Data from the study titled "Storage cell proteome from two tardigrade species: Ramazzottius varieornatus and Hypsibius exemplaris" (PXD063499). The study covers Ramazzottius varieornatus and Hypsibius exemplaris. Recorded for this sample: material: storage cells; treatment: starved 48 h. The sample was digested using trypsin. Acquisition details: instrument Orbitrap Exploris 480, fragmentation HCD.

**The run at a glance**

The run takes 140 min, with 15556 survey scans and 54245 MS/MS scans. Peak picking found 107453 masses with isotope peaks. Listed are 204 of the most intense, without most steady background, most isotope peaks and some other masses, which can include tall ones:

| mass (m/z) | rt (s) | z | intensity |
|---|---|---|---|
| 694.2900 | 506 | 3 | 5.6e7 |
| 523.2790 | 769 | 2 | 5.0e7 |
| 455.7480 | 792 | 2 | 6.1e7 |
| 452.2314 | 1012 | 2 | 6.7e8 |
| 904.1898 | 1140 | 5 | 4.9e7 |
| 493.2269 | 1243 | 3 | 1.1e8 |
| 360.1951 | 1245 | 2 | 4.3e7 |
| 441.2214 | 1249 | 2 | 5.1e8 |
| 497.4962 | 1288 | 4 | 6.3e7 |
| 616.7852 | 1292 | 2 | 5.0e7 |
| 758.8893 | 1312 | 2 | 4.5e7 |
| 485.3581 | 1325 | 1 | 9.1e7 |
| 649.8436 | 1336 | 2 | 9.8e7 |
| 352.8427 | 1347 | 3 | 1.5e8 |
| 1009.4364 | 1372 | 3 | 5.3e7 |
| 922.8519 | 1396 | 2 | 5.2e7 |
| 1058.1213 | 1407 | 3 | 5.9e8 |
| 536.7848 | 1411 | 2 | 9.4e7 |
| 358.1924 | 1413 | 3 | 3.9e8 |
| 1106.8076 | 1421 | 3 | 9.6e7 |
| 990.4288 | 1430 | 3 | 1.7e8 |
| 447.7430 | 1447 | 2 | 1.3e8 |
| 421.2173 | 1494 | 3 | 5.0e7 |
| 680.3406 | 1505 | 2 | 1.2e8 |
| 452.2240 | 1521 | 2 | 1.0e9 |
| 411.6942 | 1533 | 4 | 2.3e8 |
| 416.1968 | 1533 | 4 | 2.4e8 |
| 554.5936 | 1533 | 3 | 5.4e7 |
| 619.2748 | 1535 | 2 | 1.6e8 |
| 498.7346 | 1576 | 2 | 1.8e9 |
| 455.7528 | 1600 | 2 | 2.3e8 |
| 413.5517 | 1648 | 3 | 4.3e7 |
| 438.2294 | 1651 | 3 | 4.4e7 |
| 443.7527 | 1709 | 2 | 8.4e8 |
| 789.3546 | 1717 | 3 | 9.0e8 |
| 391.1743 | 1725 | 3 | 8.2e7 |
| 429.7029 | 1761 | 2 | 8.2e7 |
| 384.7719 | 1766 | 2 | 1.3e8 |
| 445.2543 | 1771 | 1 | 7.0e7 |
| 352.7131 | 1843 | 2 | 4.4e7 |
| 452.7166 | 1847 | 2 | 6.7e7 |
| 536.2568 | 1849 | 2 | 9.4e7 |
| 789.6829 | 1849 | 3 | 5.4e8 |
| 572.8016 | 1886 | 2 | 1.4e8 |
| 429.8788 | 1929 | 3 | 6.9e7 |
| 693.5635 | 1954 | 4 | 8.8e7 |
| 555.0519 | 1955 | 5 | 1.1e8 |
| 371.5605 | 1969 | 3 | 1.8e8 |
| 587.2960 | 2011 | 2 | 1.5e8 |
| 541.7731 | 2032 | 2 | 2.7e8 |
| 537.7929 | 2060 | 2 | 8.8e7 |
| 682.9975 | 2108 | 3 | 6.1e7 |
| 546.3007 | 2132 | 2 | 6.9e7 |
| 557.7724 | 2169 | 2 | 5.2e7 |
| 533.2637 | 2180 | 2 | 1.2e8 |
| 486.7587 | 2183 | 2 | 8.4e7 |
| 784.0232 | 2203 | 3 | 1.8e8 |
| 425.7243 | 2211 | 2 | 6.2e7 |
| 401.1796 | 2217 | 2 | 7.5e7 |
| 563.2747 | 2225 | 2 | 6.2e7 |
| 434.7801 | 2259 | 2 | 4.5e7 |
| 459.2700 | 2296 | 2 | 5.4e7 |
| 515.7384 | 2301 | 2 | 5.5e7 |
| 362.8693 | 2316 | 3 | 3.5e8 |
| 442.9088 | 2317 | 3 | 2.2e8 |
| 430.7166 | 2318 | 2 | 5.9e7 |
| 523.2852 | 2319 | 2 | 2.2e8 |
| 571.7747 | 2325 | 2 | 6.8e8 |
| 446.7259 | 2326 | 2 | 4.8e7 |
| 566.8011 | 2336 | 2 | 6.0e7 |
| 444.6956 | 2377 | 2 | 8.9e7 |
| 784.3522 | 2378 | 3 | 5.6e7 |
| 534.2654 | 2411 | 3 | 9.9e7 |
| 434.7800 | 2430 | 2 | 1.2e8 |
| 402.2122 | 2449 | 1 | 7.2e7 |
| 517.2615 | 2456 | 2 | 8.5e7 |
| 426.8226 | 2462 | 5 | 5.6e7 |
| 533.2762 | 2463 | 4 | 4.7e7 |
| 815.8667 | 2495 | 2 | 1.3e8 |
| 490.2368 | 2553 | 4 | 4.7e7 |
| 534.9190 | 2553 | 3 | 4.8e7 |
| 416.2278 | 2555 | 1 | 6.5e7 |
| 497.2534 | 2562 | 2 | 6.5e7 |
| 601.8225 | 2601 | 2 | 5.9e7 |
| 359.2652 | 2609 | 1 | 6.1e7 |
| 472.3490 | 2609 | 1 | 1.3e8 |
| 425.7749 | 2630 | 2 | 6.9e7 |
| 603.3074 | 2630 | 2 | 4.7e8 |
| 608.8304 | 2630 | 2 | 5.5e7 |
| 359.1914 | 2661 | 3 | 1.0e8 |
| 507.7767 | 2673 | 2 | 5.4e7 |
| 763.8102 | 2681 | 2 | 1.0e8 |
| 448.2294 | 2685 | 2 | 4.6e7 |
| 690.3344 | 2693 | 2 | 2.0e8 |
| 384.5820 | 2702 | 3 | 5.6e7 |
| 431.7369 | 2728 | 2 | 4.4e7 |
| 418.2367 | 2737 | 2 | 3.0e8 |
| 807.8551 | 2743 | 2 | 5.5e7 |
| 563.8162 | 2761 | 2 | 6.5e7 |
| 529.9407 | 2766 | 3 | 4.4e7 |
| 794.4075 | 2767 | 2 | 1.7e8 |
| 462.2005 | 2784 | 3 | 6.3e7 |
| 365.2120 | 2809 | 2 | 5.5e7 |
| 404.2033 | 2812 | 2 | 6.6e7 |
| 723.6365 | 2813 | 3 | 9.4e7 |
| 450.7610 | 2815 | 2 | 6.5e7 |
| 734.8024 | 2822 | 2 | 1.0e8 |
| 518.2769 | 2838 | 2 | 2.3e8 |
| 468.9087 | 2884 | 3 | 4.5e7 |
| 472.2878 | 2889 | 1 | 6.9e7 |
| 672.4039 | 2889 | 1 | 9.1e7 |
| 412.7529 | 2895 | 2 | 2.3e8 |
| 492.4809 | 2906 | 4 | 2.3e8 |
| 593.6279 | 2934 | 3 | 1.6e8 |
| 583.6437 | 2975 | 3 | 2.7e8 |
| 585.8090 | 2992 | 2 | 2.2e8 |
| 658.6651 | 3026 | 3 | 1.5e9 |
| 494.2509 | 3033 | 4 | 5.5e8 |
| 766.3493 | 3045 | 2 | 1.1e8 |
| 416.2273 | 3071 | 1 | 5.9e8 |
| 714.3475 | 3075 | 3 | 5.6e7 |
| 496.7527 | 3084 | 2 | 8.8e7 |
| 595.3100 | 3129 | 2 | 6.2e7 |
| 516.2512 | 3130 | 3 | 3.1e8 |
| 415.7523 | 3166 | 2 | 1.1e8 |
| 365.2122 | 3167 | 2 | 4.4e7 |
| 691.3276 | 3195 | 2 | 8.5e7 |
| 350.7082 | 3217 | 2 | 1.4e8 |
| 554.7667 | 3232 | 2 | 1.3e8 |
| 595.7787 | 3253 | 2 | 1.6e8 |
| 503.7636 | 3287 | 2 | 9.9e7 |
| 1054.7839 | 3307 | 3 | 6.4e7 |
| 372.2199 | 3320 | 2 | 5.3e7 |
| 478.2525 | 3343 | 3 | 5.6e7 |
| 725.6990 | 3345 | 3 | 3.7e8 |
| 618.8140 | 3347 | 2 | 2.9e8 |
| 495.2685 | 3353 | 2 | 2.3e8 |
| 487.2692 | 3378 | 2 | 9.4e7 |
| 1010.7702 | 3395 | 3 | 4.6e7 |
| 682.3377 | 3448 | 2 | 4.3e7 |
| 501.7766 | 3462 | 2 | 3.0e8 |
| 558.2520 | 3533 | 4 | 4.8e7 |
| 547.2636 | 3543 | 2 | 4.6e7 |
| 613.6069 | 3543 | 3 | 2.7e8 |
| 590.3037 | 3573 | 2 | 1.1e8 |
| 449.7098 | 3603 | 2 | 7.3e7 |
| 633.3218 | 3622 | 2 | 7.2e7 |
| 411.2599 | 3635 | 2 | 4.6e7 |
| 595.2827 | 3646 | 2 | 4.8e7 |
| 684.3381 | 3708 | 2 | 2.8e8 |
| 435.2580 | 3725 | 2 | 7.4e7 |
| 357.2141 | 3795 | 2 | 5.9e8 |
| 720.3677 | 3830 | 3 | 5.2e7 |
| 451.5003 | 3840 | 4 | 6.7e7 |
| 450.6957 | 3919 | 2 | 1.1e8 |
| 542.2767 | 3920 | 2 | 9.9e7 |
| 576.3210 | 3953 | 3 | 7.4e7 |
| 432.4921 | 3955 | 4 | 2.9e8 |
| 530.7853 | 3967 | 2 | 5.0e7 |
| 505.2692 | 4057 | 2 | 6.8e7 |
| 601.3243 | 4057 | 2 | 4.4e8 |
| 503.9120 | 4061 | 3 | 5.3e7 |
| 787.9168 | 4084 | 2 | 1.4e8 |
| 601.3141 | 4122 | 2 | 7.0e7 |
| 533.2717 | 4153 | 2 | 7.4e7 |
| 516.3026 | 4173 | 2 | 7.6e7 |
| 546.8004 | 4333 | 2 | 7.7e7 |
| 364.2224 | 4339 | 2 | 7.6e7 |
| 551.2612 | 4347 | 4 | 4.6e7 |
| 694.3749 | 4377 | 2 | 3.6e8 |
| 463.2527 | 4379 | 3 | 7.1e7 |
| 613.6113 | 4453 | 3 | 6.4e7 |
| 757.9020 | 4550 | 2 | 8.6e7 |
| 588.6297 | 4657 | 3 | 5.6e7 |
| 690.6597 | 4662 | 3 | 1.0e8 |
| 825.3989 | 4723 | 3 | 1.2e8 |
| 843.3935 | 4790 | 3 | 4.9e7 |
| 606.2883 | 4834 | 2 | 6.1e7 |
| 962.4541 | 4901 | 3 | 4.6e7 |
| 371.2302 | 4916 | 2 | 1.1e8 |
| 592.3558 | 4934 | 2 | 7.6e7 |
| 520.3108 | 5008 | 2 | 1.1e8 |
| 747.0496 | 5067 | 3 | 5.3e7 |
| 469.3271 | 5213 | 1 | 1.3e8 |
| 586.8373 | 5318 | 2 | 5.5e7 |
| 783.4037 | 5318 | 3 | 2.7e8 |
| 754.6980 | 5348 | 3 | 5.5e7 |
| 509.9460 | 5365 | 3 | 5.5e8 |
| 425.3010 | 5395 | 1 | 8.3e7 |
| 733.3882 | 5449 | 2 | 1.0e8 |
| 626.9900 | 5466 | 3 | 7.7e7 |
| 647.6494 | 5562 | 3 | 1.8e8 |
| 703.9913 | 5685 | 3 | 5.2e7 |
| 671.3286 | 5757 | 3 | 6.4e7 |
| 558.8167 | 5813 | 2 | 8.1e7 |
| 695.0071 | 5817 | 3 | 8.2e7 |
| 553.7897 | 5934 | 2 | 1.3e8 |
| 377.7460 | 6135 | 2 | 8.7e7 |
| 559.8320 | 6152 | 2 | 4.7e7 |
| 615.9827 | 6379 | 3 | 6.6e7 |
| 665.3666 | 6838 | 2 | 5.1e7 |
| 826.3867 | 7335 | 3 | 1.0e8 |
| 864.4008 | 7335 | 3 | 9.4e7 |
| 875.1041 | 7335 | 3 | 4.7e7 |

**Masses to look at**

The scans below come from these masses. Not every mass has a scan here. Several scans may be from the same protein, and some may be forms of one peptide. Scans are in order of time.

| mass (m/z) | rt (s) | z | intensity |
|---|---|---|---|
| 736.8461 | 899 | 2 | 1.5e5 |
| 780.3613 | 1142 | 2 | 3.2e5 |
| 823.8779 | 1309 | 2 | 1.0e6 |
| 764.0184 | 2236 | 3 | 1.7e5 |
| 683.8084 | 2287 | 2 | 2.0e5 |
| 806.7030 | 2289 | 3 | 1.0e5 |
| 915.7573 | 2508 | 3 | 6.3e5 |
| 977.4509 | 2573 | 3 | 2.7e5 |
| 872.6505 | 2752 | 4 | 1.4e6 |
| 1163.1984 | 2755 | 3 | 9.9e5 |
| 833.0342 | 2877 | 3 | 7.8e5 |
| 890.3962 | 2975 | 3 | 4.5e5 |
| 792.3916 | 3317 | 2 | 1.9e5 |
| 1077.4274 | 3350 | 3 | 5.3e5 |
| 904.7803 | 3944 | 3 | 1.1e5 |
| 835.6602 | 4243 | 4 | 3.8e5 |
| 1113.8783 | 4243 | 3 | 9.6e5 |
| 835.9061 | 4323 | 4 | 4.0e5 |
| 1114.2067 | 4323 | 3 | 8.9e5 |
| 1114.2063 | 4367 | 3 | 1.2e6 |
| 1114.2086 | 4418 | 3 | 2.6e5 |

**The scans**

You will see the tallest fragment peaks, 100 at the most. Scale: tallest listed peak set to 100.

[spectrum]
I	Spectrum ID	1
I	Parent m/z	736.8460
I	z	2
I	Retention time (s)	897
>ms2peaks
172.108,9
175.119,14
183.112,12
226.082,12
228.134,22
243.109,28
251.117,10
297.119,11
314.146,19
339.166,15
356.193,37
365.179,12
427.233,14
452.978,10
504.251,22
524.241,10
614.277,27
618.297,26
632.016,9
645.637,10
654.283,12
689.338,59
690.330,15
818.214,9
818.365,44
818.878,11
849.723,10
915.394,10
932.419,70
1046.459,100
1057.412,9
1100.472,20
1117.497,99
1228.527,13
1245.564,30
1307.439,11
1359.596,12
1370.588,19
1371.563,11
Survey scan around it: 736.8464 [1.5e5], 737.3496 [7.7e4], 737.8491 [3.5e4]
Interpreted peaks: 175.119 = y1, 504.251 = y5, 618.297 = y6, 689.338 = y7, 818.365 = y8, 932.419 = y9, 1046.459 = y10, 1117.497 = y11, 1245.564 = y12, 1359.596 = y13, 228.134 = b2, 356.193 = b3, 427.233 = b4, 915.394 = y9-NH3, 1100.472 = y11-NH3, 1228.527 = y12-NH3, 614.277 = y12-H2O^2, 339.166 = b3-NH3, 524.241 = b5-NH3, 243.109 = int. NQ, 314.146 = int. NQA
Proposed peptide: INQANNEANNGGTR, 99%
Source protein: Uncharacterized protein (RvY_14963-1, A0A1D1W1H0)

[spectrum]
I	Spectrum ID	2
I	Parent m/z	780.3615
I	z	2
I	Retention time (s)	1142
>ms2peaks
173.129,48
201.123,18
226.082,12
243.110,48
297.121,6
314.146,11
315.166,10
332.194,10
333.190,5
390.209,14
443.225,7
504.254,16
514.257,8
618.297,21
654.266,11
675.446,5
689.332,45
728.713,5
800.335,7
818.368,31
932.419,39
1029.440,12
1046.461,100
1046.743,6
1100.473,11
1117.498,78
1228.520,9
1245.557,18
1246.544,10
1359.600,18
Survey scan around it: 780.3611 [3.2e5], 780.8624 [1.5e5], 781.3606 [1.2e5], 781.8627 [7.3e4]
Compared with scan 1, this peptide measures about 87.03 Da heavier. Shared peaks include scan 1's y6, y7, y8, y9, y10, y11, y12 and y13. Shifted by that mass: that scan's b2 to 315.166 (b3 here), b3 to 443.225 (b4 here), b4 to 514.257 (b5 here).
Interpreted peaks: 333.190 = y3, 390.209 = y4, 504.254 = y5, 618.297 = y6, 689.332 = y7, 818.368 = y8, 932.419 = y9, 1046.461 = y10, 1117.498 = y11, 1245.557 = y12, 1359.600 = y13, 201.123 = b2, 315.166 = b3, 443.225 = b4, 514.257 = b5, 1029.440 = y10-NH3, 1100.473 = y11-NH3, 1228.520 = y12-NH3, 173.129 = a2, 243.110 = int. NQ, 314.146 = int. NQA
Proposed peptide: SINQANNEANNGGTR, 99%
Source protein: Uncharacterized protein (RvY_14963-1, A0A1D1W1H0)

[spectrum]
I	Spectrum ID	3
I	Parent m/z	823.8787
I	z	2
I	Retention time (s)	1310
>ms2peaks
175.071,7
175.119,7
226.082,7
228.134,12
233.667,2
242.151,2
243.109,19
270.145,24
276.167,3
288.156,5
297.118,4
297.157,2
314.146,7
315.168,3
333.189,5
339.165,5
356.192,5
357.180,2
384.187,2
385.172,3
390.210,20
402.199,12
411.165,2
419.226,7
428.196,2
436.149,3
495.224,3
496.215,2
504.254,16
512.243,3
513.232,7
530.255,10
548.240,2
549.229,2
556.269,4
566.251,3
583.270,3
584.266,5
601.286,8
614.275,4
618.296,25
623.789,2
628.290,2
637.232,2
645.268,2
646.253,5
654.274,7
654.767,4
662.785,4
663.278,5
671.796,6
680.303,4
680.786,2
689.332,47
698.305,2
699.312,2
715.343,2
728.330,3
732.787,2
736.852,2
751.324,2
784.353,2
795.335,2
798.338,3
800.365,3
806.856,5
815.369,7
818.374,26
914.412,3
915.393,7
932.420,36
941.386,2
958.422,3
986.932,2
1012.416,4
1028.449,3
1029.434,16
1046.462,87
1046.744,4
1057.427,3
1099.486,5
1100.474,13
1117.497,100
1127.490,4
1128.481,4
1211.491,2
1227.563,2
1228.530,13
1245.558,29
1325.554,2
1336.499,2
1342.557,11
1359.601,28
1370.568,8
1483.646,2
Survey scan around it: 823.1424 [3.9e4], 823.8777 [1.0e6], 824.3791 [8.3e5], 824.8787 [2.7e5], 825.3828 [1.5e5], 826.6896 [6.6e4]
Relative to scan 2, the neutral mass is about 87.03 Da heavier. Shared peaks include scan 2's y6, y7, y8, y9, y10, y11, y12 and y13. Moved by the same mass: scan 2's b2 to 288.156 (b3 here), b3 to 402.199 (b4 here), b4 to 530.255 (b5 here).
Interpreted peaks: 175.119 = y1, 276.167 = y2, 333.189 = y3, 390.210 = y4, 504.254 = y5, 618.296 = y6, 689.332 = y7, 818.374 = y8, 932.420 = y9, 1046.462 = y10, 1117.497 = y11, 1245.558 = y12, 1359.601 = y13, 680.303 = y13^2, 736.852 = y14^2, 175.071 = b2, 288.156 = b3, 402.199 = b4, 530.255 = b5, 715.343 = b7, 958.422 = b9, 800.365 = y8-H2O, 914.412 = y9-H2O, 915.393 = y9-NH3, 1028.449 = y10-H2O, 1029.434 = y10-NH3, 1099.486 = y11-H2O, 1100.474 = y11-NH3, 1228.530 = y12-NH3, 614.275 = y12-H2O^2, 671.796 = y13-NH3^2, 728.330 = y14-NH3^2, 270.145 = b3-H2O, 384.187 = b4-H2O, 385.172 = b4-NH3, 512.243 = b5-H2O, 513.232 = b5-NH3, 584.266 = b6-NH3, 698.305 = b7-NH3, 815.369 = precursor-NH3^2, 228.134 = int. IN, 243.109 = int. NQ, 297.157 = int. SIN-H2O, 314.146 = int. NQA, 315.168 = int. SIN, 356.192 = int. INQ
Proposed peptide: SSINQANNEANNGGTR, 99%
Source protein: Uncharacterized protein (RvY_14963-1, A0A1D1W1H0)

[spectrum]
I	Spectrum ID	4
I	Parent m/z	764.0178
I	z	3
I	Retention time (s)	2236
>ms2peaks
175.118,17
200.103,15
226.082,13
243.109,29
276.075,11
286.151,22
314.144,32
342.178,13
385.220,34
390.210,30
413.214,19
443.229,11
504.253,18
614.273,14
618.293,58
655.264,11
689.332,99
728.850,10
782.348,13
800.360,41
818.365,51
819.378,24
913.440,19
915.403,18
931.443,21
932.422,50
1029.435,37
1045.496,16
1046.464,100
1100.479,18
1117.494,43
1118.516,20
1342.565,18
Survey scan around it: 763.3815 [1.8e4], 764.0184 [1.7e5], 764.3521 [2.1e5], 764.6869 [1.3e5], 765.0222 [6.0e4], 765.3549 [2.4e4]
Against scan 3, this peptide measures about 643.29 Da heavier. The peaks in common include scan 3's y1, y4, y5, y6, y7, y9, y10 and y11. Shifted by that mass: that scan's b2 to 818.365 (b11 here), b3 to 931.443 (b12 here), b4 to 1045.496 (b13 here).
Interpreted peaks: 175.118 = y1, 390.210 = y4, 504.253 = y5, 618.293 = y6, 689.332 = y7, 932.422 = y9, 1046.464 = y10, 1117.494 = y11, 200.103 = b3, 314.144 = b5, 413.214 = b6, 818.365 = b11, 931.443 = b12, 1045.496 = b13, 915.403 = y9-NH3, 1029.435 = y10-NH3, 1100.479 = y11-NH3, 614.273 = y12-H2O^2, 1342.565 = y13-NH3, 800.360 = b11-H2O, 913.440 = b12-H2O, 286.151 = a5, 385.220 = a6, 243.109 = int. NQ
Proposed peptide: AGAGGVGSSSSINQANNEANNGGTR, 99%
Source protein: Uncharacterized protein (RvY_14963-1, A0A1D1W1H0)

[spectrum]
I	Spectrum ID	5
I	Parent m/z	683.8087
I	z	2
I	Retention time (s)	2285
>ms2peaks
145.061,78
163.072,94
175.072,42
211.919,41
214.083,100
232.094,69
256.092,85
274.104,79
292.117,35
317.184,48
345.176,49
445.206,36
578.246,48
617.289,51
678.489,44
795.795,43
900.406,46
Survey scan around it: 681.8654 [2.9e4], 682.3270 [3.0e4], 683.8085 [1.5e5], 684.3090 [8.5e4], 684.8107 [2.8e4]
Interpreted peaks: 163.072 = y2, 292.117 = y3, 578.246 = y6, 175.072 = b2, 232.094 = b3, 345.176 = b4, 617.289 = b7, 145.061 = y2-H2O, 274.104 = y3-H2O, 214.083 = b3-H2O, 900.406 = b10-NH3, 317.184 = a4
Proposed peptide: SSGLSANTAQGTEGS, 99%
Source protein: Uncharacterized protein (RvY_14963-1, A0A1D1W1H0)

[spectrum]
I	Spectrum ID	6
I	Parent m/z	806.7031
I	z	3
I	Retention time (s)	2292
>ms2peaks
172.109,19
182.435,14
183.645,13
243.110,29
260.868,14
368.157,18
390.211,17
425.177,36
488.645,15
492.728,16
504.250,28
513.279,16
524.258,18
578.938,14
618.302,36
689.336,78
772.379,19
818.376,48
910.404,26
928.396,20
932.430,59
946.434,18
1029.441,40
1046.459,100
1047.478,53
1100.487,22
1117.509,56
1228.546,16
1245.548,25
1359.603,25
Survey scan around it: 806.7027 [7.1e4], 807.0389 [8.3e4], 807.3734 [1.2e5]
Relative to scan 4, this peptide measures about 128.06 Da heavier. The peaks in common include scan 4's y4, y5, y6, y7, y9, y10 and y11. Moved by the same mass: scan 4's b11 to 946.434 (b12 here).
Interpreted peaks: 390.211 = y4, 504.250 = y5, 618.302 = y6, 689.336 = y7, 818.376 = y8, 932.430 = y9, 1046.459 = y10, 1117.509 = y11, 1245.548 = y12, 1359.603 = y13, 946.434 = b12, 1029.441 = y10-NH3, 1100.487 = y11-NH3, 1228.546 = y12-NH3, 368.157 = b5-NH3, 425.177 = b6-NH3, 928.396 = b12-H2O, 172.109 = a2, 243.110 = int. NQ
Proposed peptide: QAGAGGVGSSSSINQANNEANNGGTR, 90%
Source protein: Uncharacterized protein (RvY_14963-1, A0A1D1W1H0)

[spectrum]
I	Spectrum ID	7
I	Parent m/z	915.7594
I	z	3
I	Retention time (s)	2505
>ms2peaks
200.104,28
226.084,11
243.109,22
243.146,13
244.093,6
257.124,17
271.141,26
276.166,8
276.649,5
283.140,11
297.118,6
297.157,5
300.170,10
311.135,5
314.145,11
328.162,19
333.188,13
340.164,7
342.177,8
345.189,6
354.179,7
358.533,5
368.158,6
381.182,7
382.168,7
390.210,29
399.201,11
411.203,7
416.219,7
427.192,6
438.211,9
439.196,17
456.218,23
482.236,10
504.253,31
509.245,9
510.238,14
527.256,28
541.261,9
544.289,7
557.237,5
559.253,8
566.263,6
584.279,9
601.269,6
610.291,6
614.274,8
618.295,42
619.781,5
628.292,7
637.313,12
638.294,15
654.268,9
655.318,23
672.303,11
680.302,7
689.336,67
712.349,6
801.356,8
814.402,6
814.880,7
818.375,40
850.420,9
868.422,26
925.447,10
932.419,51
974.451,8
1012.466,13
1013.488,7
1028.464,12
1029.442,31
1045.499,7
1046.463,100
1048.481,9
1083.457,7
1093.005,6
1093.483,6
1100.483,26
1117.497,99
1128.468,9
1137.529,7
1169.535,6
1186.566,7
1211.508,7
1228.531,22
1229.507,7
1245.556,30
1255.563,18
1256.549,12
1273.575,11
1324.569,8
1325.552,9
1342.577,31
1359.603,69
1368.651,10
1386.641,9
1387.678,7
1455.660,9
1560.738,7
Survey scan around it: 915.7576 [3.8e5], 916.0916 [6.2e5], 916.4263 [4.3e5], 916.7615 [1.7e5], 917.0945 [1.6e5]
Compared with scan 6, this peptide measures about 327.17 Da heavier. Recurring here: scan 6's y6, y7, y8, y9, y10, y11, y12 and y13.
Interpreted peaks: 276.166 = y2, 333.188 = y3, 390.210 = y4, 504.253 = y5, 618.295 = y6, 689.336 = y7, 818.375 = y8, 932.419 = y9, 1046.463 = y10, 1117.497 = y11, 559.253 = y11^2, 1245.556 = y12, 1359.603 = y13, 680.302 = y13^2, 200.104 = b3, 271.141 = b4, 328.162 = b5, 456.218 = b6, 527.256 = b7, 584.279 = b8, 655.318 = b9, 868.422 = b12, 925.447 = b13, 1273.575 = b17, 601.269 = y6-NH3, 672.303 = y7-NH3, 801.356 = y8-NH3, 1028.464 = y10-H2O, 1029.442 = y10-NH3, 1100.483 = y11-NH3, 1228.531 = y12-NH3, 614.274 = y12-H2O^2, 1342.577 = y13-NH3, 1455.660 = y14-NH3, 814.880 = y16-H2O^2, 438.211 = b6-H2O, 439.196 = b6-NH3, 509.245 = b7-H2O, 510.238 = b7-NH3, 566.263 = b8-H2O, 637.313 = b9-H2O, 638.294 = b9-NH3, 850.420 = b12-H2O, 1255.563 = b17-H2O, 1256.549 = b17-NH3, 1368.651 = b18-H2O, 243.146 = a4, 226.084 = int. NE-H2O, 243.109 = int. NQ, 244.093 = int. NE, 257.124 = int. AGQ, 314.145 = int. NQA
Proposed peptide: GAAAGQAGAGGVGSSSSINQANNEANNGGTR, 99%
Source protein: Uncharacterized protein (RvY_14963-1, A0A1D1W1H0)

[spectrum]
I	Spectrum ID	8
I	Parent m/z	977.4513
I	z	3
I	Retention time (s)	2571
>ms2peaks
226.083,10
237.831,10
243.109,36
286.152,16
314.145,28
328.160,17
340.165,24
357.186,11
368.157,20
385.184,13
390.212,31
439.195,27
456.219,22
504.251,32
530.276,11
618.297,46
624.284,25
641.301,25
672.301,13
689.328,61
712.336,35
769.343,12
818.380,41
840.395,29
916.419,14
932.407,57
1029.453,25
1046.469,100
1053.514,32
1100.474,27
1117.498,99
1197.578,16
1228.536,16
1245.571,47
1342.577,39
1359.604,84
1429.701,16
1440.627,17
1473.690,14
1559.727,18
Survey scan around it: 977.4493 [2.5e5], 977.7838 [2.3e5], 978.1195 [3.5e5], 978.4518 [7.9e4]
Compared with scan 7, the neutral mass is about 185.08 Da heavier. Recurring here: scan 7's y6, y7, y8, y9, y10, y11, y12 and y13. Shifted by that mass: scan 7's b3 to 385.184 (b5 here), b4 to 456.219 (b6 here), b6 to 641.301 (b8 here), b7 to 712.336 (b9 here), b8 to 769.343 (b10 here).
Interpreted peaks: 390.212 = y4, 504.251 = y5, 618.297 = y6, 689.328 = y7, 818.380 = y8, 932.407 = y9, 1046.469 = y10, 1117.498 = y11, 1245.571 = y12, 1359.604 = y13, 1559.727 = y15, 243.109 = b3, 314.145 = b4, 385.184 = b5, 456.219 = b6, 641.301 = b8, 712.336 = b9, 769.343 = b10, 840.395 = b11, 1053.514 = b14, 1197.578 = b16, 672.301 = y7-NH3, 1029.453 = y10-NH3, 1100.474 = y11-NH3, 1228.536 = y12-NH3, 1342.577 = y13-NH3, 226.083 = b3-NH3, 368.157 = b5-NH3, 439.195 = b6-NH3, 624.284 = b8-NH3, 1440.627 = b19-H2O, 286.152 = a4, 357.186 = a5, 328.160 = int. QGAA
Proposed peptide: GQGAAAGQAGAGGVGSSSSINQANNEANNGGTR, 99%
Source protein: Uncharacterized protein (RvY_14963-1, A0A1D1W1H0)

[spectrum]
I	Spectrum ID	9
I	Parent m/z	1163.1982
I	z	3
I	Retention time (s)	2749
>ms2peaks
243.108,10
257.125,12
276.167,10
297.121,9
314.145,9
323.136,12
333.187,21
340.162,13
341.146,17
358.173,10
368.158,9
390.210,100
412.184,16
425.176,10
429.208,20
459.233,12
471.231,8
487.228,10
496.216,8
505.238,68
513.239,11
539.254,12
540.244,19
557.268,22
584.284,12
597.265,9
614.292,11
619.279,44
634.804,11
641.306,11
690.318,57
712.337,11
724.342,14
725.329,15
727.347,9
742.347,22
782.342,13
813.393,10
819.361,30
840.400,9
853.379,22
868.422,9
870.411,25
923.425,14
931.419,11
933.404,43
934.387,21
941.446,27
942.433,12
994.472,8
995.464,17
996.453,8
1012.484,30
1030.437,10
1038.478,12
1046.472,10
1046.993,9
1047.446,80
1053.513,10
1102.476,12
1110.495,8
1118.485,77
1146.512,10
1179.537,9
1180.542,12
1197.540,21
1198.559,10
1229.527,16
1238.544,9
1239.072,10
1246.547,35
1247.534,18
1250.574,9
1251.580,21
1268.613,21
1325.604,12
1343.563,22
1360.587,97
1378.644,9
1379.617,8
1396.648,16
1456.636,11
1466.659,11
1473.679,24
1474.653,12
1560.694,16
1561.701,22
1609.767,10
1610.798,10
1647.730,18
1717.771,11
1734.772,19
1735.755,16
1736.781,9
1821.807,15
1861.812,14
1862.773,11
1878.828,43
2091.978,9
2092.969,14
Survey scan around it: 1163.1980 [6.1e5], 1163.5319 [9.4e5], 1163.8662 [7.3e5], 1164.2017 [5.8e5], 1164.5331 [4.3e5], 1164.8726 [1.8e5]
Against scan 7, the neutral mass is about 742.32 Da heavier. The peaks in common include scan 7's y2, y3 and y4. Shifted by that mass: that scan's y5 to 1246.547 (y12 here), y6 to 1360.587 (y13 here), y8 to 1560.694 (y15 here).
Interpreted peaks: 276.167 = y2, 333.187 = y3, 390.210 = y4, 505.238 = y5, 619.279 = y6, 690.318 = y7, 819.361 = y8, 933.404 = y9, 1047.446 = y10, 1118.485 = y11, 1246.547 = y12, 1360.587 = y13, 1473.679 = y14, 1560.694 = y15, 1647.730 = y16, 1734.772 = y17, 1821.807 = y18, 1878.828 = y19, 1046.472 = y22^2, 1110.495 = y24^2, 1238.544 = y27^2, 358.173 = b3, 429.208 = b4, 557.268 = b5, 614.292 = b6, 742.347 = b7, 870.411 = b9, 941.446 = b10, 1012.484 = b11, 1268.613 = b14, 1325.604 = b15, 1396.648 = b16, 1609.767 = b19, 487.228 = y5-H2O, 1030.437 = y10-NH3, 1229.527 = y12-NH3, 1343.563 = y13-NH3, 1456.636 = y14-NH3, 1861.812 = y19-NH3, 340.162 = b3-H2O, 341.146 = b3-NH3, 412.184 = b4-NH3, 539.254 = b5-H2O, 540.244 = b5-NH3, 597.265 = b6-NH3, 724.342 = b7-H2O, 725.329 = b7-NH3, 782.342 = b8-NH3, 853.379 = b9-NH3, 923.425 = b10-H2O, 994.472 = b11-H2O, 995.464 = b11-NH3, 1179.537 = b13-H2O, 1180.542 = b13-NH3, 1250.574 = b14-H2O, 1251.580 = b14-NH3, 1378.644 = b16-H2O, 1379.617 = b16-NH3, 1736.781 = b21-NH3, 243.108 = int. NQ, 257.125 = int. AQG, 314.145 = int. QGQ, 1561.701 = y15 13C
Proposed peptide: QTQAQGQGAAAGQAGAGGVGSSSSINQANNEANN(+0.98)GGTR, 98%
Source protein: Uncharacterized protein (RvY_14963-1, A0A1D1W1H0)

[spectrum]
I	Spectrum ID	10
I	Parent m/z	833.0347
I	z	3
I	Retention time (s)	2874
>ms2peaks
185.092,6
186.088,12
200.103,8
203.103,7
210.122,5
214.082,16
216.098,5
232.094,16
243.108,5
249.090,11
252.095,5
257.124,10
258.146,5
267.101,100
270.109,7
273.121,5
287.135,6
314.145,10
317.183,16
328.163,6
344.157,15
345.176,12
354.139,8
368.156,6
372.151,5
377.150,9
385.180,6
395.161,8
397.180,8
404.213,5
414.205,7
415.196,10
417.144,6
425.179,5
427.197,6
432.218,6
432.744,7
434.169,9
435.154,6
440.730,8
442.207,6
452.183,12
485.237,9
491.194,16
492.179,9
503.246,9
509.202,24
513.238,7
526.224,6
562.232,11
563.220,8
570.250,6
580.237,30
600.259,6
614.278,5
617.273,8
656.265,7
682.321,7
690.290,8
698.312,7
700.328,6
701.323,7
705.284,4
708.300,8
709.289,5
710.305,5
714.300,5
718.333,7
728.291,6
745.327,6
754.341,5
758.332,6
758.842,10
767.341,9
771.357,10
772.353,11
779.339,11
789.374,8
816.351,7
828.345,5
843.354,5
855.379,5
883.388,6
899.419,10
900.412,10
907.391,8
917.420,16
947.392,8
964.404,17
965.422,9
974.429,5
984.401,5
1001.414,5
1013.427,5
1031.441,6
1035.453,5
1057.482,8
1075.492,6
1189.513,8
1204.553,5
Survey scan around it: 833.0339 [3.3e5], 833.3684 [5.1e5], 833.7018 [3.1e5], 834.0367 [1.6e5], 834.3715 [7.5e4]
Interpreted peaks: 267.101 = y2, 395.161 = y3, 452.183 = y4, 509.202 = y5, 580.237 = y6, 708.300 = y7, 779.339 = y8, 907.391 = y10, 964.404 = y11, 1035.453 = y12, 232.094 = b3, 345.176 = b4, 503.246 = b6, 718.333 = b8, 789.374 = b9, 917.420 = b10, 1075.492 = b12, 1204.553 = b13, 203.103 = y2-CH4SO, 249.090 = y2-H2O, 377.150 = y3-H2O, 434.169 = y4-H2O, 435.154 = y4-NH3, 491.194 = y5-H2O, 492.179 = y5-NH3, 562.232 = y6-H2O, 563.220 = y6-NH3, 690.290 = y7-H2O, 947.392 = y11-NH3, 214.082 = b3-H2O, 414.205 = b5-H2O, 485.237 = b6-H2O, 600.259 = b7-NH3, 700.328 = b8-H2O, 701.323 = b8-NH3, 771.357 = b9-H2O, 772.353 = b9-NH3, 899.419 = b10-H2O, 900.412 = b10-NH3, 1057.482 = b12-H2O, 317.183 = a4, 186.088 = int. AN, 200.103 = int. AQ, 216.098 = int. NT, 243.108 = int. NAG, 257.124 = int. AQG, 258.146 = int. SGL, 273.121 = int. SAN, 287.135 = int. ANT, 314.145 = int. QAGG, 328.163 = int. GAAQ, 344.157 = int. GGQT, 415.196 = int. NTAQ
Proposed peptide: SSGLSANTAQGTEGSNAGGAAQAGGQTM(+15.99), 99%
Source protein: Uncharacterized protein (RvY_14963-1, A0A1D1W1H0)

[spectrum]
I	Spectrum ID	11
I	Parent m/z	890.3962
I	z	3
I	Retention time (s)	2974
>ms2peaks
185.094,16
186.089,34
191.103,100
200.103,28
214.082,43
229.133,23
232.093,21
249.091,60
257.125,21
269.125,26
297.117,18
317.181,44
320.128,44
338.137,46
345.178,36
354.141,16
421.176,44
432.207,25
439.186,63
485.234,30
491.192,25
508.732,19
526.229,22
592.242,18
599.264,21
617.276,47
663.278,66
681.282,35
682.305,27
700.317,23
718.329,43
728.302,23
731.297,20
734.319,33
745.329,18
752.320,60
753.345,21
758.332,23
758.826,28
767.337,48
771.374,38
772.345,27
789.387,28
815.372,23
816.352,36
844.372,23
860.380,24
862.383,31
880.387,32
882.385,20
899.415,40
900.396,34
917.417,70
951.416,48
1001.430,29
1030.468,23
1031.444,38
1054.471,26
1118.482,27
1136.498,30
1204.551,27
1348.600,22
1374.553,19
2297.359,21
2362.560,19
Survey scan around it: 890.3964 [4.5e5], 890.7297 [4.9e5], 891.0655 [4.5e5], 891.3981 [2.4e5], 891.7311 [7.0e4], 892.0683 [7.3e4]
Compared with scan 10, the neutral mass is about 172.08 Da heavier. The peaks in common include that scan's b3, b4, b8, b9, b10 and b13. Moved by the same mass: scan 10's y2 to 439.186 (y4 here), y5 to 681.282 (y7 here), y6 to 752.320 (y8 here), y7 to 880.387 (y9 here), y8 to 951.416 (y10 here).
Interpreted peaks: 191.103 = y2, 338.137 = y3, 439.186 = y4, 681.282 = y7, 752.320 = y8, 880.387 = y9, 951.416 = y10, 1136.498 = y13, 232.093 = b3, 345.178 = b4, 432.207 = b5, 718.329 = b8, 789.387 = b9, 917.417 = b10, 1204.551 = b13, 1348.600 = b15, 320.128 = y3-H2O, 421.176 = y4-H2O, 663.278 = y7-H2O, 734.319 = y8-H2O, 862.383 = y9-H2O, 1118.482 = y13-H2O, 214.082 = b3-H2O, 485.234 = b6-H2O, 700.317 = b8-H2O, 771.374 = b9-H2O, 772.345 = b9-NH3, 899.415 = b10-H2O, 900.396 = b10-NH3, 317.181 = a4, 186.089 = int. AN, 200.103 = int. AQ, 249.091 = int. TM(+15.99), 257.125 = int. AQG
Proposed peptide: SSGLSANTAQGTEGSNAGGAAQAGGQTM(+15.99)TA, 99%
Source protein: Uncharacterized protein (RvY_14963-1, A0A1D1W1H0)

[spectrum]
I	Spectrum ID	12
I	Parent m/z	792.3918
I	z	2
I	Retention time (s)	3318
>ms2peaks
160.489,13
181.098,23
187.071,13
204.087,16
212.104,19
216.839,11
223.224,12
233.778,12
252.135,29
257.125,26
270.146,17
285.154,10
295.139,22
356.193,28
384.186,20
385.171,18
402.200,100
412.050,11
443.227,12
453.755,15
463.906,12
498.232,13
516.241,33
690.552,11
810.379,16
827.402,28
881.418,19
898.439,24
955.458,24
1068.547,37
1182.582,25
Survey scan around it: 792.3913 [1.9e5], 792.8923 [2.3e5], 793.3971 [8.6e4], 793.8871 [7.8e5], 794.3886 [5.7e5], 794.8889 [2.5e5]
Interpreted peaks: 402.200 = y4, 516.241 = y5, 257.125 = b3, 356.193 = b4, 443.227 = b5, 827.402 = b9, 898.439 = b10, 955.458 = b11, 1068.547 = b12, 1182.582 = b13, 187.071 = y2-NH3, 384.186 = y4-H2O, 385.171 = y4-NH3, 498.232 = y5-H2O, 810.379 = b9-NH3, 881.418 = b10-NH3, 212.104 = int. NP, 252.135 = int. PTA-H2O, 270.146 = int. PTA, 285.154 = int. QGV
Proposed peptide: AQGVSANQAAGINPTAN, 99%
Source protein: Uncharacterized protein (RvY_14963-1, A0A1D1W1H0)

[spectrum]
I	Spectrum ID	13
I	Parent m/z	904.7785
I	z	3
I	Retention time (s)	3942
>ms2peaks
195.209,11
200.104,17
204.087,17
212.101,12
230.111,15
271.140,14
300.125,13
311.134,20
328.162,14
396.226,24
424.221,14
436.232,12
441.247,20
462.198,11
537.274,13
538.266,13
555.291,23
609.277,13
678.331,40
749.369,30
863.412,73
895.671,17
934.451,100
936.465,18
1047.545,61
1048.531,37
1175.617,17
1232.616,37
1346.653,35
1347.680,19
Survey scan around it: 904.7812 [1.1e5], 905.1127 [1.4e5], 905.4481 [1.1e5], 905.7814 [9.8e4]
Interpreted peaks: 436.232 = y3, 678.331 = y5, 749.369 = y6, 863.412 = y7, 934.451 = y8, 1047.545 = y9, 1232.616 = y11, 1346.653 = y12, 200.104 = b2, 271.140 = b3, 328.162 = b4, 441.247 = b5, 555.291 = b6, 311.134 = b4-NH3, 424.221 = b5-NH3, 537.274 = b6-H2O, 538.266 = b6-NH3, 1048.531 = b12-H2O
Proposed peptide: QAAGINPTANGATQANGQLANANQFNR, 99%
Source protein: Uncharacterized protein (RvY_14963-1, A0A1D1W1H0)

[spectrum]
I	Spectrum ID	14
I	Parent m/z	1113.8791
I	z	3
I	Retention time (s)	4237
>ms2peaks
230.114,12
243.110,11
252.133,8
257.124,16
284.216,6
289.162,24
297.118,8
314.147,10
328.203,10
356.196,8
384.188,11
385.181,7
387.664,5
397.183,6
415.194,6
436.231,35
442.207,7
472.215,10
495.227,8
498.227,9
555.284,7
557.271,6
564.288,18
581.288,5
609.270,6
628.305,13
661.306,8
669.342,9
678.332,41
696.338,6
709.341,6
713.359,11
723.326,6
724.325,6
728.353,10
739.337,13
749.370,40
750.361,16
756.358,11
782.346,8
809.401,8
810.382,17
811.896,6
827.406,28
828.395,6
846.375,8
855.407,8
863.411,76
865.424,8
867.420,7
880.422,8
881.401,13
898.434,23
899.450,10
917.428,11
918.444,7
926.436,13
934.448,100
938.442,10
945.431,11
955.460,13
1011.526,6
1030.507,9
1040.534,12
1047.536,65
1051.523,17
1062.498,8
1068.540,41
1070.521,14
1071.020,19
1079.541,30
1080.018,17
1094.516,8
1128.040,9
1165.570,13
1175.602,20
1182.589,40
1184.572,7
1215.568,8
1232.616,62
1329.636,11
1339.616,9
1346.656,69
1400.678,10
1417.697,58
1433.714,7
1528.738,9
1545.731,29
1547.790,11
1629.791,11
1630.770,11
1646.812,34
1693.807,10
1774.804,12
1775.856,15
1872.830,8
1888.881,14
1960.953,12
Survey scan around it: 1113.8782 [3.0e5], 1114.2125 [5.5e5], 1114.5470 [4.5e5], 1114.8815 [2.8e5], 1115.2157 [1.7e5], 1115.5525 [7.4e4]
Relative to scan 13, this peptide measures about 627.30 Da heavier. The peaks in common include scan 13's y3, y5, y6, y7, y8, y9, y11 and y12. Shifted by that mass: that scan's b2 to 827.406 (b9 here), b3 to 898.434 (b10 here), b4 to 955.460 (b11 here), b5 to 1068.540 (b12 here), b6 to 1182.589 (b13 here).
Interpreted peaks: 289.162 = y2, 436.231 = y3, 564.288 = y4, 678.332 = y5, 749.370 = y6, 863.411 = y7, 934.448 = y8, 1047.536 = y9, 1175.602 = y10, 1232.616 = y11, 1346.656 = y12, 1417.697 = y13, 709.341 = y13^2, 1545.731 = y14, 1646.812 = y15, 1888.881 = y18, 1079.541 = y21^2, 257.124 = b3, 356.196 = b4, 628.305 = b7, 756.358 = b8, 827.406 = b9, 898.434 = b10, 955.460 = b11, 1068.540 = b12, 1182.589 = b13, 1693.807 = b19, 661.306 = y5-NH3, 846.375 = y7-NH3, 917.428 = y8-NH3, 1030.507 = y9-NH3, 1215.568 = y11-NH3, 1329.636 = y12-NH3, 1400.678 = y13-NH3, 1528.738 = y14-NH3, 1629.791 = y15-NH3, 1070.521 = y21-H2O^2, 1071.020 = y21-NH3^2, 1128.040 = y22-NH3^2, 1184.572 = y23-NH3^2, 739.337 = b8-NH3, 809.401 = b9-H2O, 810.382 = b9-NH3, 880.422 = b10-H2O, 881.401 = b10-NH3, 938.442 = b11-NH3, 1051.523 = b12-NH3, 1165.570 = b13-NH3, 1433.714 = b16-H2O, 230.114 = int. TQ, 243.110 = int. NQ, 314.147 = int. ANQ, 384.188 = int. NPTA, 385.181 = int. ANQA, 415.194 = int. TQAN
Proposed peptide: AQGVSANQAAGINPTANGATQANGQLANANQFNR, 99%
Source protein: Uncharacterized protein (RvY_14963-1, A0A1D1W1H0)

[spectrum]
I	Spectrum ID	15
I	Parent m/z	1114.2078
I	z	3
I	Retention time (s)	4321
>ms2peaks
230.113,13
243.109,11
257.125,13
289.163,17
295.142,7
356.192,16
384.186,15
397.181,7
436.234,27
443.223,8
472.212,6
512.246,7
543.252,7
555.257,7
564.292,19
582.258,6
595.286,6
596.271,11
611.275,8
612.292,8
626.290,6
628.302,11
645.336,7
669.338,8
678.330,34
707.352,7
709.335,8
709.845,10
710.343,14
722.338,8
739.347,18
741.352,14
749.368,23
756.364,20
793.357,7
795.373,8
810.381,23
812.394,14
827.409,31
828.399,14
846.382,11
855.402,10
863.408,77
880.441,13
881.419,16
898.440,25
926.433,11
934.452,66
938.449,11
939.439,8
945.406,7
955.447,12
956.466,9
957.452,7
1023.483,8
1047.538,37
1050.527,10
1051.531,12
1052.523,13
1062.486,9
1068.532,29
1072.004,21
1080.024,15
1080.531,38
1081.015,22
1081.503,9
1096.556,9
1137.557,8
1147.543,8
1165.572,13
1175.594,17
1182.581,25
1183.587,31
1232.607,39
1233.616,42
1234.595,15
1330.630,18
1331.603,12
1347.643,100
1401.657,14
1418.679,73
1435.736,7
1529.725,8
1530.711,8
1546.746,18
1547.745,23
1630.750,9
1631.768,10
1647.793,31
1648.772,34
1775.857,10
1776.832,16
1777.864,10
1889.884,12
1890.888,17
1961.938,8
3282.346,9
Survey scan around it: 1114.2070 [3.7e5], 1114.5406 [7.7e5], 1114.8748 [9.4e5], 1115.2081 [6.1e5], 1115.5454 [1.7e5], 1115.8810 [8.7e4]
Compared with scan 14, the neutral mass is about 0.99 Da heavier. The peaks in common include scan 14's y4, y5, y6, y7, y8, y9, y10 and y11. Moved by the same mass, divided by the ion's charge: scan 14's y12 to 1347.643, y13 to 1418.679, y13^2 to 709.845, y14 to 1546.746, y15 to 1647.793.
Interpreted peaks: 289.163 = y2, 436.234 = y3, 564.292 = y4, 678.330 = y5, 749.368 = y6, 863.408 = y7, 934.452 = y8, 1047.538 = y9, 1175.594 = y10, 1232.607 = y11, 1347.643 = y12, 1418.679 = y13, 709.845 = y13^2, 1546.746 = y14, 1647.793 = y15, 1775.857 = y17, 1889.884 = y18, 1080.024 = y21^2, 257.125 = b3, 356.192 = b4, 443.223 = b5, 628.302 = b7, 756.364 = b8, 827.409 = b9, 898.440 = b10, 955.447 = b11, 1068.532 = b12, 1182.581 = b13, 846.382 = y7-NH3, 1330.630 = y12-NH3, 1401.657 = y13-NH3, 1529.725 = y14-NH3, 1630.750 = y15-NH3, 611.275 = b7-NH3, 739.347 = b8-NH3, 810.381 = b9-NH3, 880.441 = b10-H2O, 881.419 = b10-NH3, 938.449 = b11-NH3, 1050.527 = b12-H2O, 1051.531 = b12-NH3, 1165.572 = b13-NH3, 1547.745 = b17-H2O, 1776.832 = b20-H2O, 1777.864 = b20-NH3, 230.113 = int. TQ, 243.109 = int. NQ, 384.186 = int. NPTA, 512.246 = int. PTANGA, 710.343 = y13^2 13C, 1080.531 = y21^2 13C, 1183.587 = b13 13C, 1233.616 = y11 13C, 1890.888 = y18 13C
Proposed peptide: AQGVSANQAAGINPTANGATQAN(+0.98)GQLANANQFNR, 95%
Source protein: Uncharacterized protein (RvY_14963-1, A0A1D1W1H0)

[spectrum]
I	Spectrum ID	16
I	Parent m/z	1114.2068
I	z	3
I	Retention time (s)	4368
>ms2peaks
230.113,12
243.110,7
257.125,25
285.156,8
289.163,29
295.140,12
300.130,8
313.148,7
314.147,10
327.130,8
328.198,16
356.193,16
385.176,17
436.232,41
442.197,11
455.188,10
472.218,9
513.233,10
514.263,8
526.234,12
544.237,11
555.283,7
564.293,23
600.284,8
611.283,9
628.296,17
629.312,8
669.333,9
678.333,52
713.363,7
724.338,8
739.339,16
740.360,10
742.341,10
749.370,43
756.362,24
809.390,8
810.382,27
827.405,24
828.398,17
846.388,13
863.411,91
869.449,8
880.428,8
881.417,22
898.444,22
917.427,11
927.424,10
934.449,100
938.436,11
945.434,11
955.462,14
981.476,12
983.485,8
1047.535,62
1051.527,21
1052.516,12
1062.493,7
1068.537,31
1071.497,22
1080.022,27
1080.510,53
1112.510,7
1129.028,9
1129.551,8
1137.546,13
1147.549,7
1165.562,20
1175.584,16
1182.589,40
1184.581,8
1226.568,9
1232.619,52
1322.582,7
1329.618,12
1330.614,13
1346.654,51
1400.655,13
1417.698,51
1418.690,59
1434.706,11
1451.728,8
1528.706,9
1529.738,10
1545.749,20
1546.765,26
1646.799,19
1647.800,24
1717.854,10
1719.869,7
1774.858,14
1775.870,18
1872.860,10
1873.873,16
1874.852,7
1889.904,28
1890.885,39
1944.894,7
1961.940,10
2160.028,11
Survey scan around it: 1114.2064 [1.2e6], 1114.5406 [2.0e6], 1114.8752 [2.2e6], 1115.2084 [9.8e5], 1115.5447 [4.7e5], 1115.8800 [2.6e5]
Same precursor as scan 15. A modification may sit on another residue here, which would move the fragments between the two sites. Recurring here: that scan's y6, y7, y8, y9, y10, y11, y18 and y21^2.
Interpreted peaks: 289.163 = y2, 436.232 = y3, 564.293 = y4, 678.333 = y5, 749.370 = y6, 863.411 = y7, 934.449 = y8, 1047.535 = y9, 1175.584 = y10, 1232.619 = y11, 1346.654 = y12, 1417.698 = y13, 1545.749 = y14, 1646.799 = y15, 1717.854 = y16, 1774.858 = y17, 1889.904 = y18, 1080.022 = y21^2, 257.125 = b3, 356.193 = b4, 514.263 = b6, 756.362 = b8, 827.405 = b9, 898.444 = b10, 955.462 = b11, 1068.537 = b12, 1182.589 = b13, 1451.728 = b16, 846.388 = y7-NH3, 917.427 = y8-NH3, 1329.618 = y12-NH3, 1400.655 = y13-NH3, 1872.860 = y18-NH3, 1071.497 = y21-NH3^2, 1184.581 = y23-H2O^2, 611.283 = b7-NH3, 739.339 = b8-NH3, 809.390 = b9-H2O, 810.382 = b9-NH3, 880.428 = b10-H2O, 881.417 = b10-NH3, 938.436 = b11-NH3, 1051.527 = b12-NH3, 1165.562 = b13-NH3, 1434.706 = b16-NH3, 328.198 = a4, 230.113 = int. TQ, 243.110 = int. NQ, 285.156 = int. QGV, 300.130 = int. NGQ, 314.147 = int. ANQ, 385.176 = int. PTAN(+0.98), 442.197 = int. PTAN(+0.98)G, 513.233 = int. PTAN(+0.98)GA, 1330.614 = y12-NH3 13C, 1418.690 = y13 13C, 1546.765 = y14 13C, 1647.800 = y15 13C, 1775.870 = y17 13C, 1873.873 = y18-NH3 13C
Proposed peptide: AQGVSANQAAGINPTAN(+0.98)GATQANGQLANANQFNR, 90%
Source protein: Uncharacterized protein (RvY_14963-1, A0A1D1W1H0)

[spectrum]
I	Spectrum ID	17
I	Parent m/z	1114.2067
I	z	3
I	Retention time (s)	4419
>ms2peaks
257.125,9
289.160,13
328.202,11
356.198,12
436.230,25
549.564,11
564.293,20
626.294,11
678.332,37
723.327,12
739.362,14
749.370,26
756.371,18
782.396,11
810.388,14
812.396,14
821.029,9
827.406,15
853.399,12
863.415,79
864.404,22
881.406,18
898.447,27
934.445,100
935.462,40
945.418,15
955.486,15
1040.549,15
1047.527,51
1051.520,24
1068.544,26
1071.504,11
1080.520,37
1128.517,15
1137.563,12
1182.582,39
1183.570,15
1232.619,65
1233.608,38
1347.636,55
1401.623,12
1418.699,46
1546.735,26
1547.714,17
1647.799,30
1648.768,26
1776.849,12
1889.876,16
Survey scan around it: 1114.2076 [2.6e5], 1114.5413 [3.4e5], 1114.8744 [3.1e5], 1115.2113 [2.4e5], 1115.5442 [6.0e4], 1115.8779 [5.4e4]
Same precursor as scan 16. A modification may sit on another residue here, which would move the fragments between the two sites. Shared peaks include scan 16's y4, y5, y6, y7, y8, y9, y11 and y18.
Interpreted peaks: 289.160 = y2, 436.230 = y3, 564.293 = y4, 678.332 = y5, 749.370 = y6, 863.415 = y7, 934.445 = y8, 1047.527 = y9, 1232.619 = y11, 1347.636 = y12, 1418.699 = y13, 1546.735 = y14, 1647.799 = y15, 1889.876 = y18, 257.125 = b3, 356.198 = b4, 756.371 = b8, 827.406 = b9, 898.447 = b10, 1068.544 = b12, 1182.582 = b13, 1401.623 = y13-NH3, 1071.504 = y21-NH3^2, 1128.517 = y22-NH3^2, 810.388 = b9-NH3, 881.406 = b10-NH3, 1051.520 = b12-NH3, 1776.849 = b20-H2O, 1040.549 = a12
Proposed peptide: AQGVSANQAAGINPTANGATQAN(+0.98)GQLANANQFNR, 95%
Source protein: Uncharacterized protein (RvY_14963-1, A0A1D1W1H0)

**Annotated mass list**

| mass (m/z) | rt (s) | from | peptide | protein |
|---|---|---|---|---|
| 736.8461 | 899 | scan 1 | INQANNEANNGGTR | Uncharacterized protein (A0A1D1W1H0) |
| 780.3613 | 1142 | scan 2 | SINQANNEANNGGTR | Uncharacterized protein (A0A1D1W1H0) |
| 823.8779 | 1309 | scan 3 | SSINQANNEANNGGTR | Uncharacterized protein (A0A1D1W1H0) |
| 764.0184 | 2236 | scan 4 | AGAGGVGSSSSINQANNEANNGGTR | Uncharacterized protein (A0A1D1W1H0) |
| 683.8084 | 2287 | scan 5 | SSGLSANTAQGTEGS | Uncharacterized protein (A0A1D1W1H0) |
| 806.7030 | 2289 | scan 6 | QAGAGGVGSSSSINQANNEANNGGTR | Uncharacterized protein (A0A1D1W1H0) |
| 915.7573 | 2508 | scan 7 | GAAAGQAGAGGVGSSSSINQANNEANNGGTR | Uncharacterized protein (A0A1D1W1H0) |
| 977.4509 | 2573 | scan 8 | GQGAAAGQAGAGGVGSSSSINQANNEANNGGTR | Uncharacterized protein (A0A1D1W1H0) |
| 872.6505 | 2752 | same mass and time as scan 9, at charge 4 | QTQAQGQGAAAGQAGAGGVGSSSSINQANNEANN(+0.98)GGTR | Uncharacterized protein (A0A1D1W1H0) |
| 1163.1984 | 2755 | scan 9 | QTQAQGQGAAAGQAGAGGVGSSSSINQANNEANN(+0.98)GGTR | Uncharacterized protein (A0A1D1W1H0) |
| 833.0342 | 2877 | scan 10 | SSGLSANTAQGTEGSNAGGAAQAGGQTM(+15.99) | Uncharacterized protein (A0A1D1W1H0) |
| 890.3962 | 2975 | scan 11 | SSGLSANTAQGTEGSNAGGAAQAGGQTM(+15.99)TA | Uncharacterized protein (A0A1D1W1H0) |
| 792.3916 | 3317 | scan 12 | AQGVSANQAAGINPTAN | Uncharacterized protein (A0A1D1W1H0) |
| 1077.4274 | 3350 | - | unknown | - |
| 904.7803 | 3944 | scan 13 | QAAGINPTANGATQANGQLANANQFNR | Uncharacterized protein (A0A1D1W1H0) |
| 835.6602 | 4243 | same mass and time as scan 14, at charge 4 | AQGVSANQAAGINPTANGATQANGQLANANQFNR | Uncharacterized protein (A0A1D1W1H0) |
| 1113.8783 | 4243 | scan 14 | AQGVSANQAAGINPTANGATQANGQLANANQFNR | Uncharacterized protein (A0A1D1W1H0) |
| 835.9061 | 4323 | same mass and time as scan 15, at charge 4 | AQGVSANQAAGINPTANGATQAN(+0.98)GQLANANQFNR | Uncharacterized protein (A0A1D1W1H0) |
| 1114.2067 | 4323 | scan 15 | AQGVSANQAAGINPTANGATQAN(+0.98)GQLANANQFNR | Uncharacterized protein (A0A1D1W1H0) |
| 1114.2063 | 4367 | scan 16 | AQGVSANQAAGINPTAN(+0.98)GATQANGQLANANQFNR | Uncharacterized protein (A0A1D1W1H0) |
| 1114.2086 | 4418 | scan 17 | AQGVSANQAAGINPTANGATQAN(+0.98)GQLANANQFNR | Uncharacterized protein (A0A1D1W1H0) |

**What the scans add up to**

- Scans 1, 2, 3, 4, 5, 6, 7, 8, 9, 10, 11, 12, 13, 14, 15, 16 and 17: 14 peptides of Uncharacterized protein (RvY_14963-1, A0A1D1W1H0). These scans cover residues 43-110 and 267-300 of its 311 residues.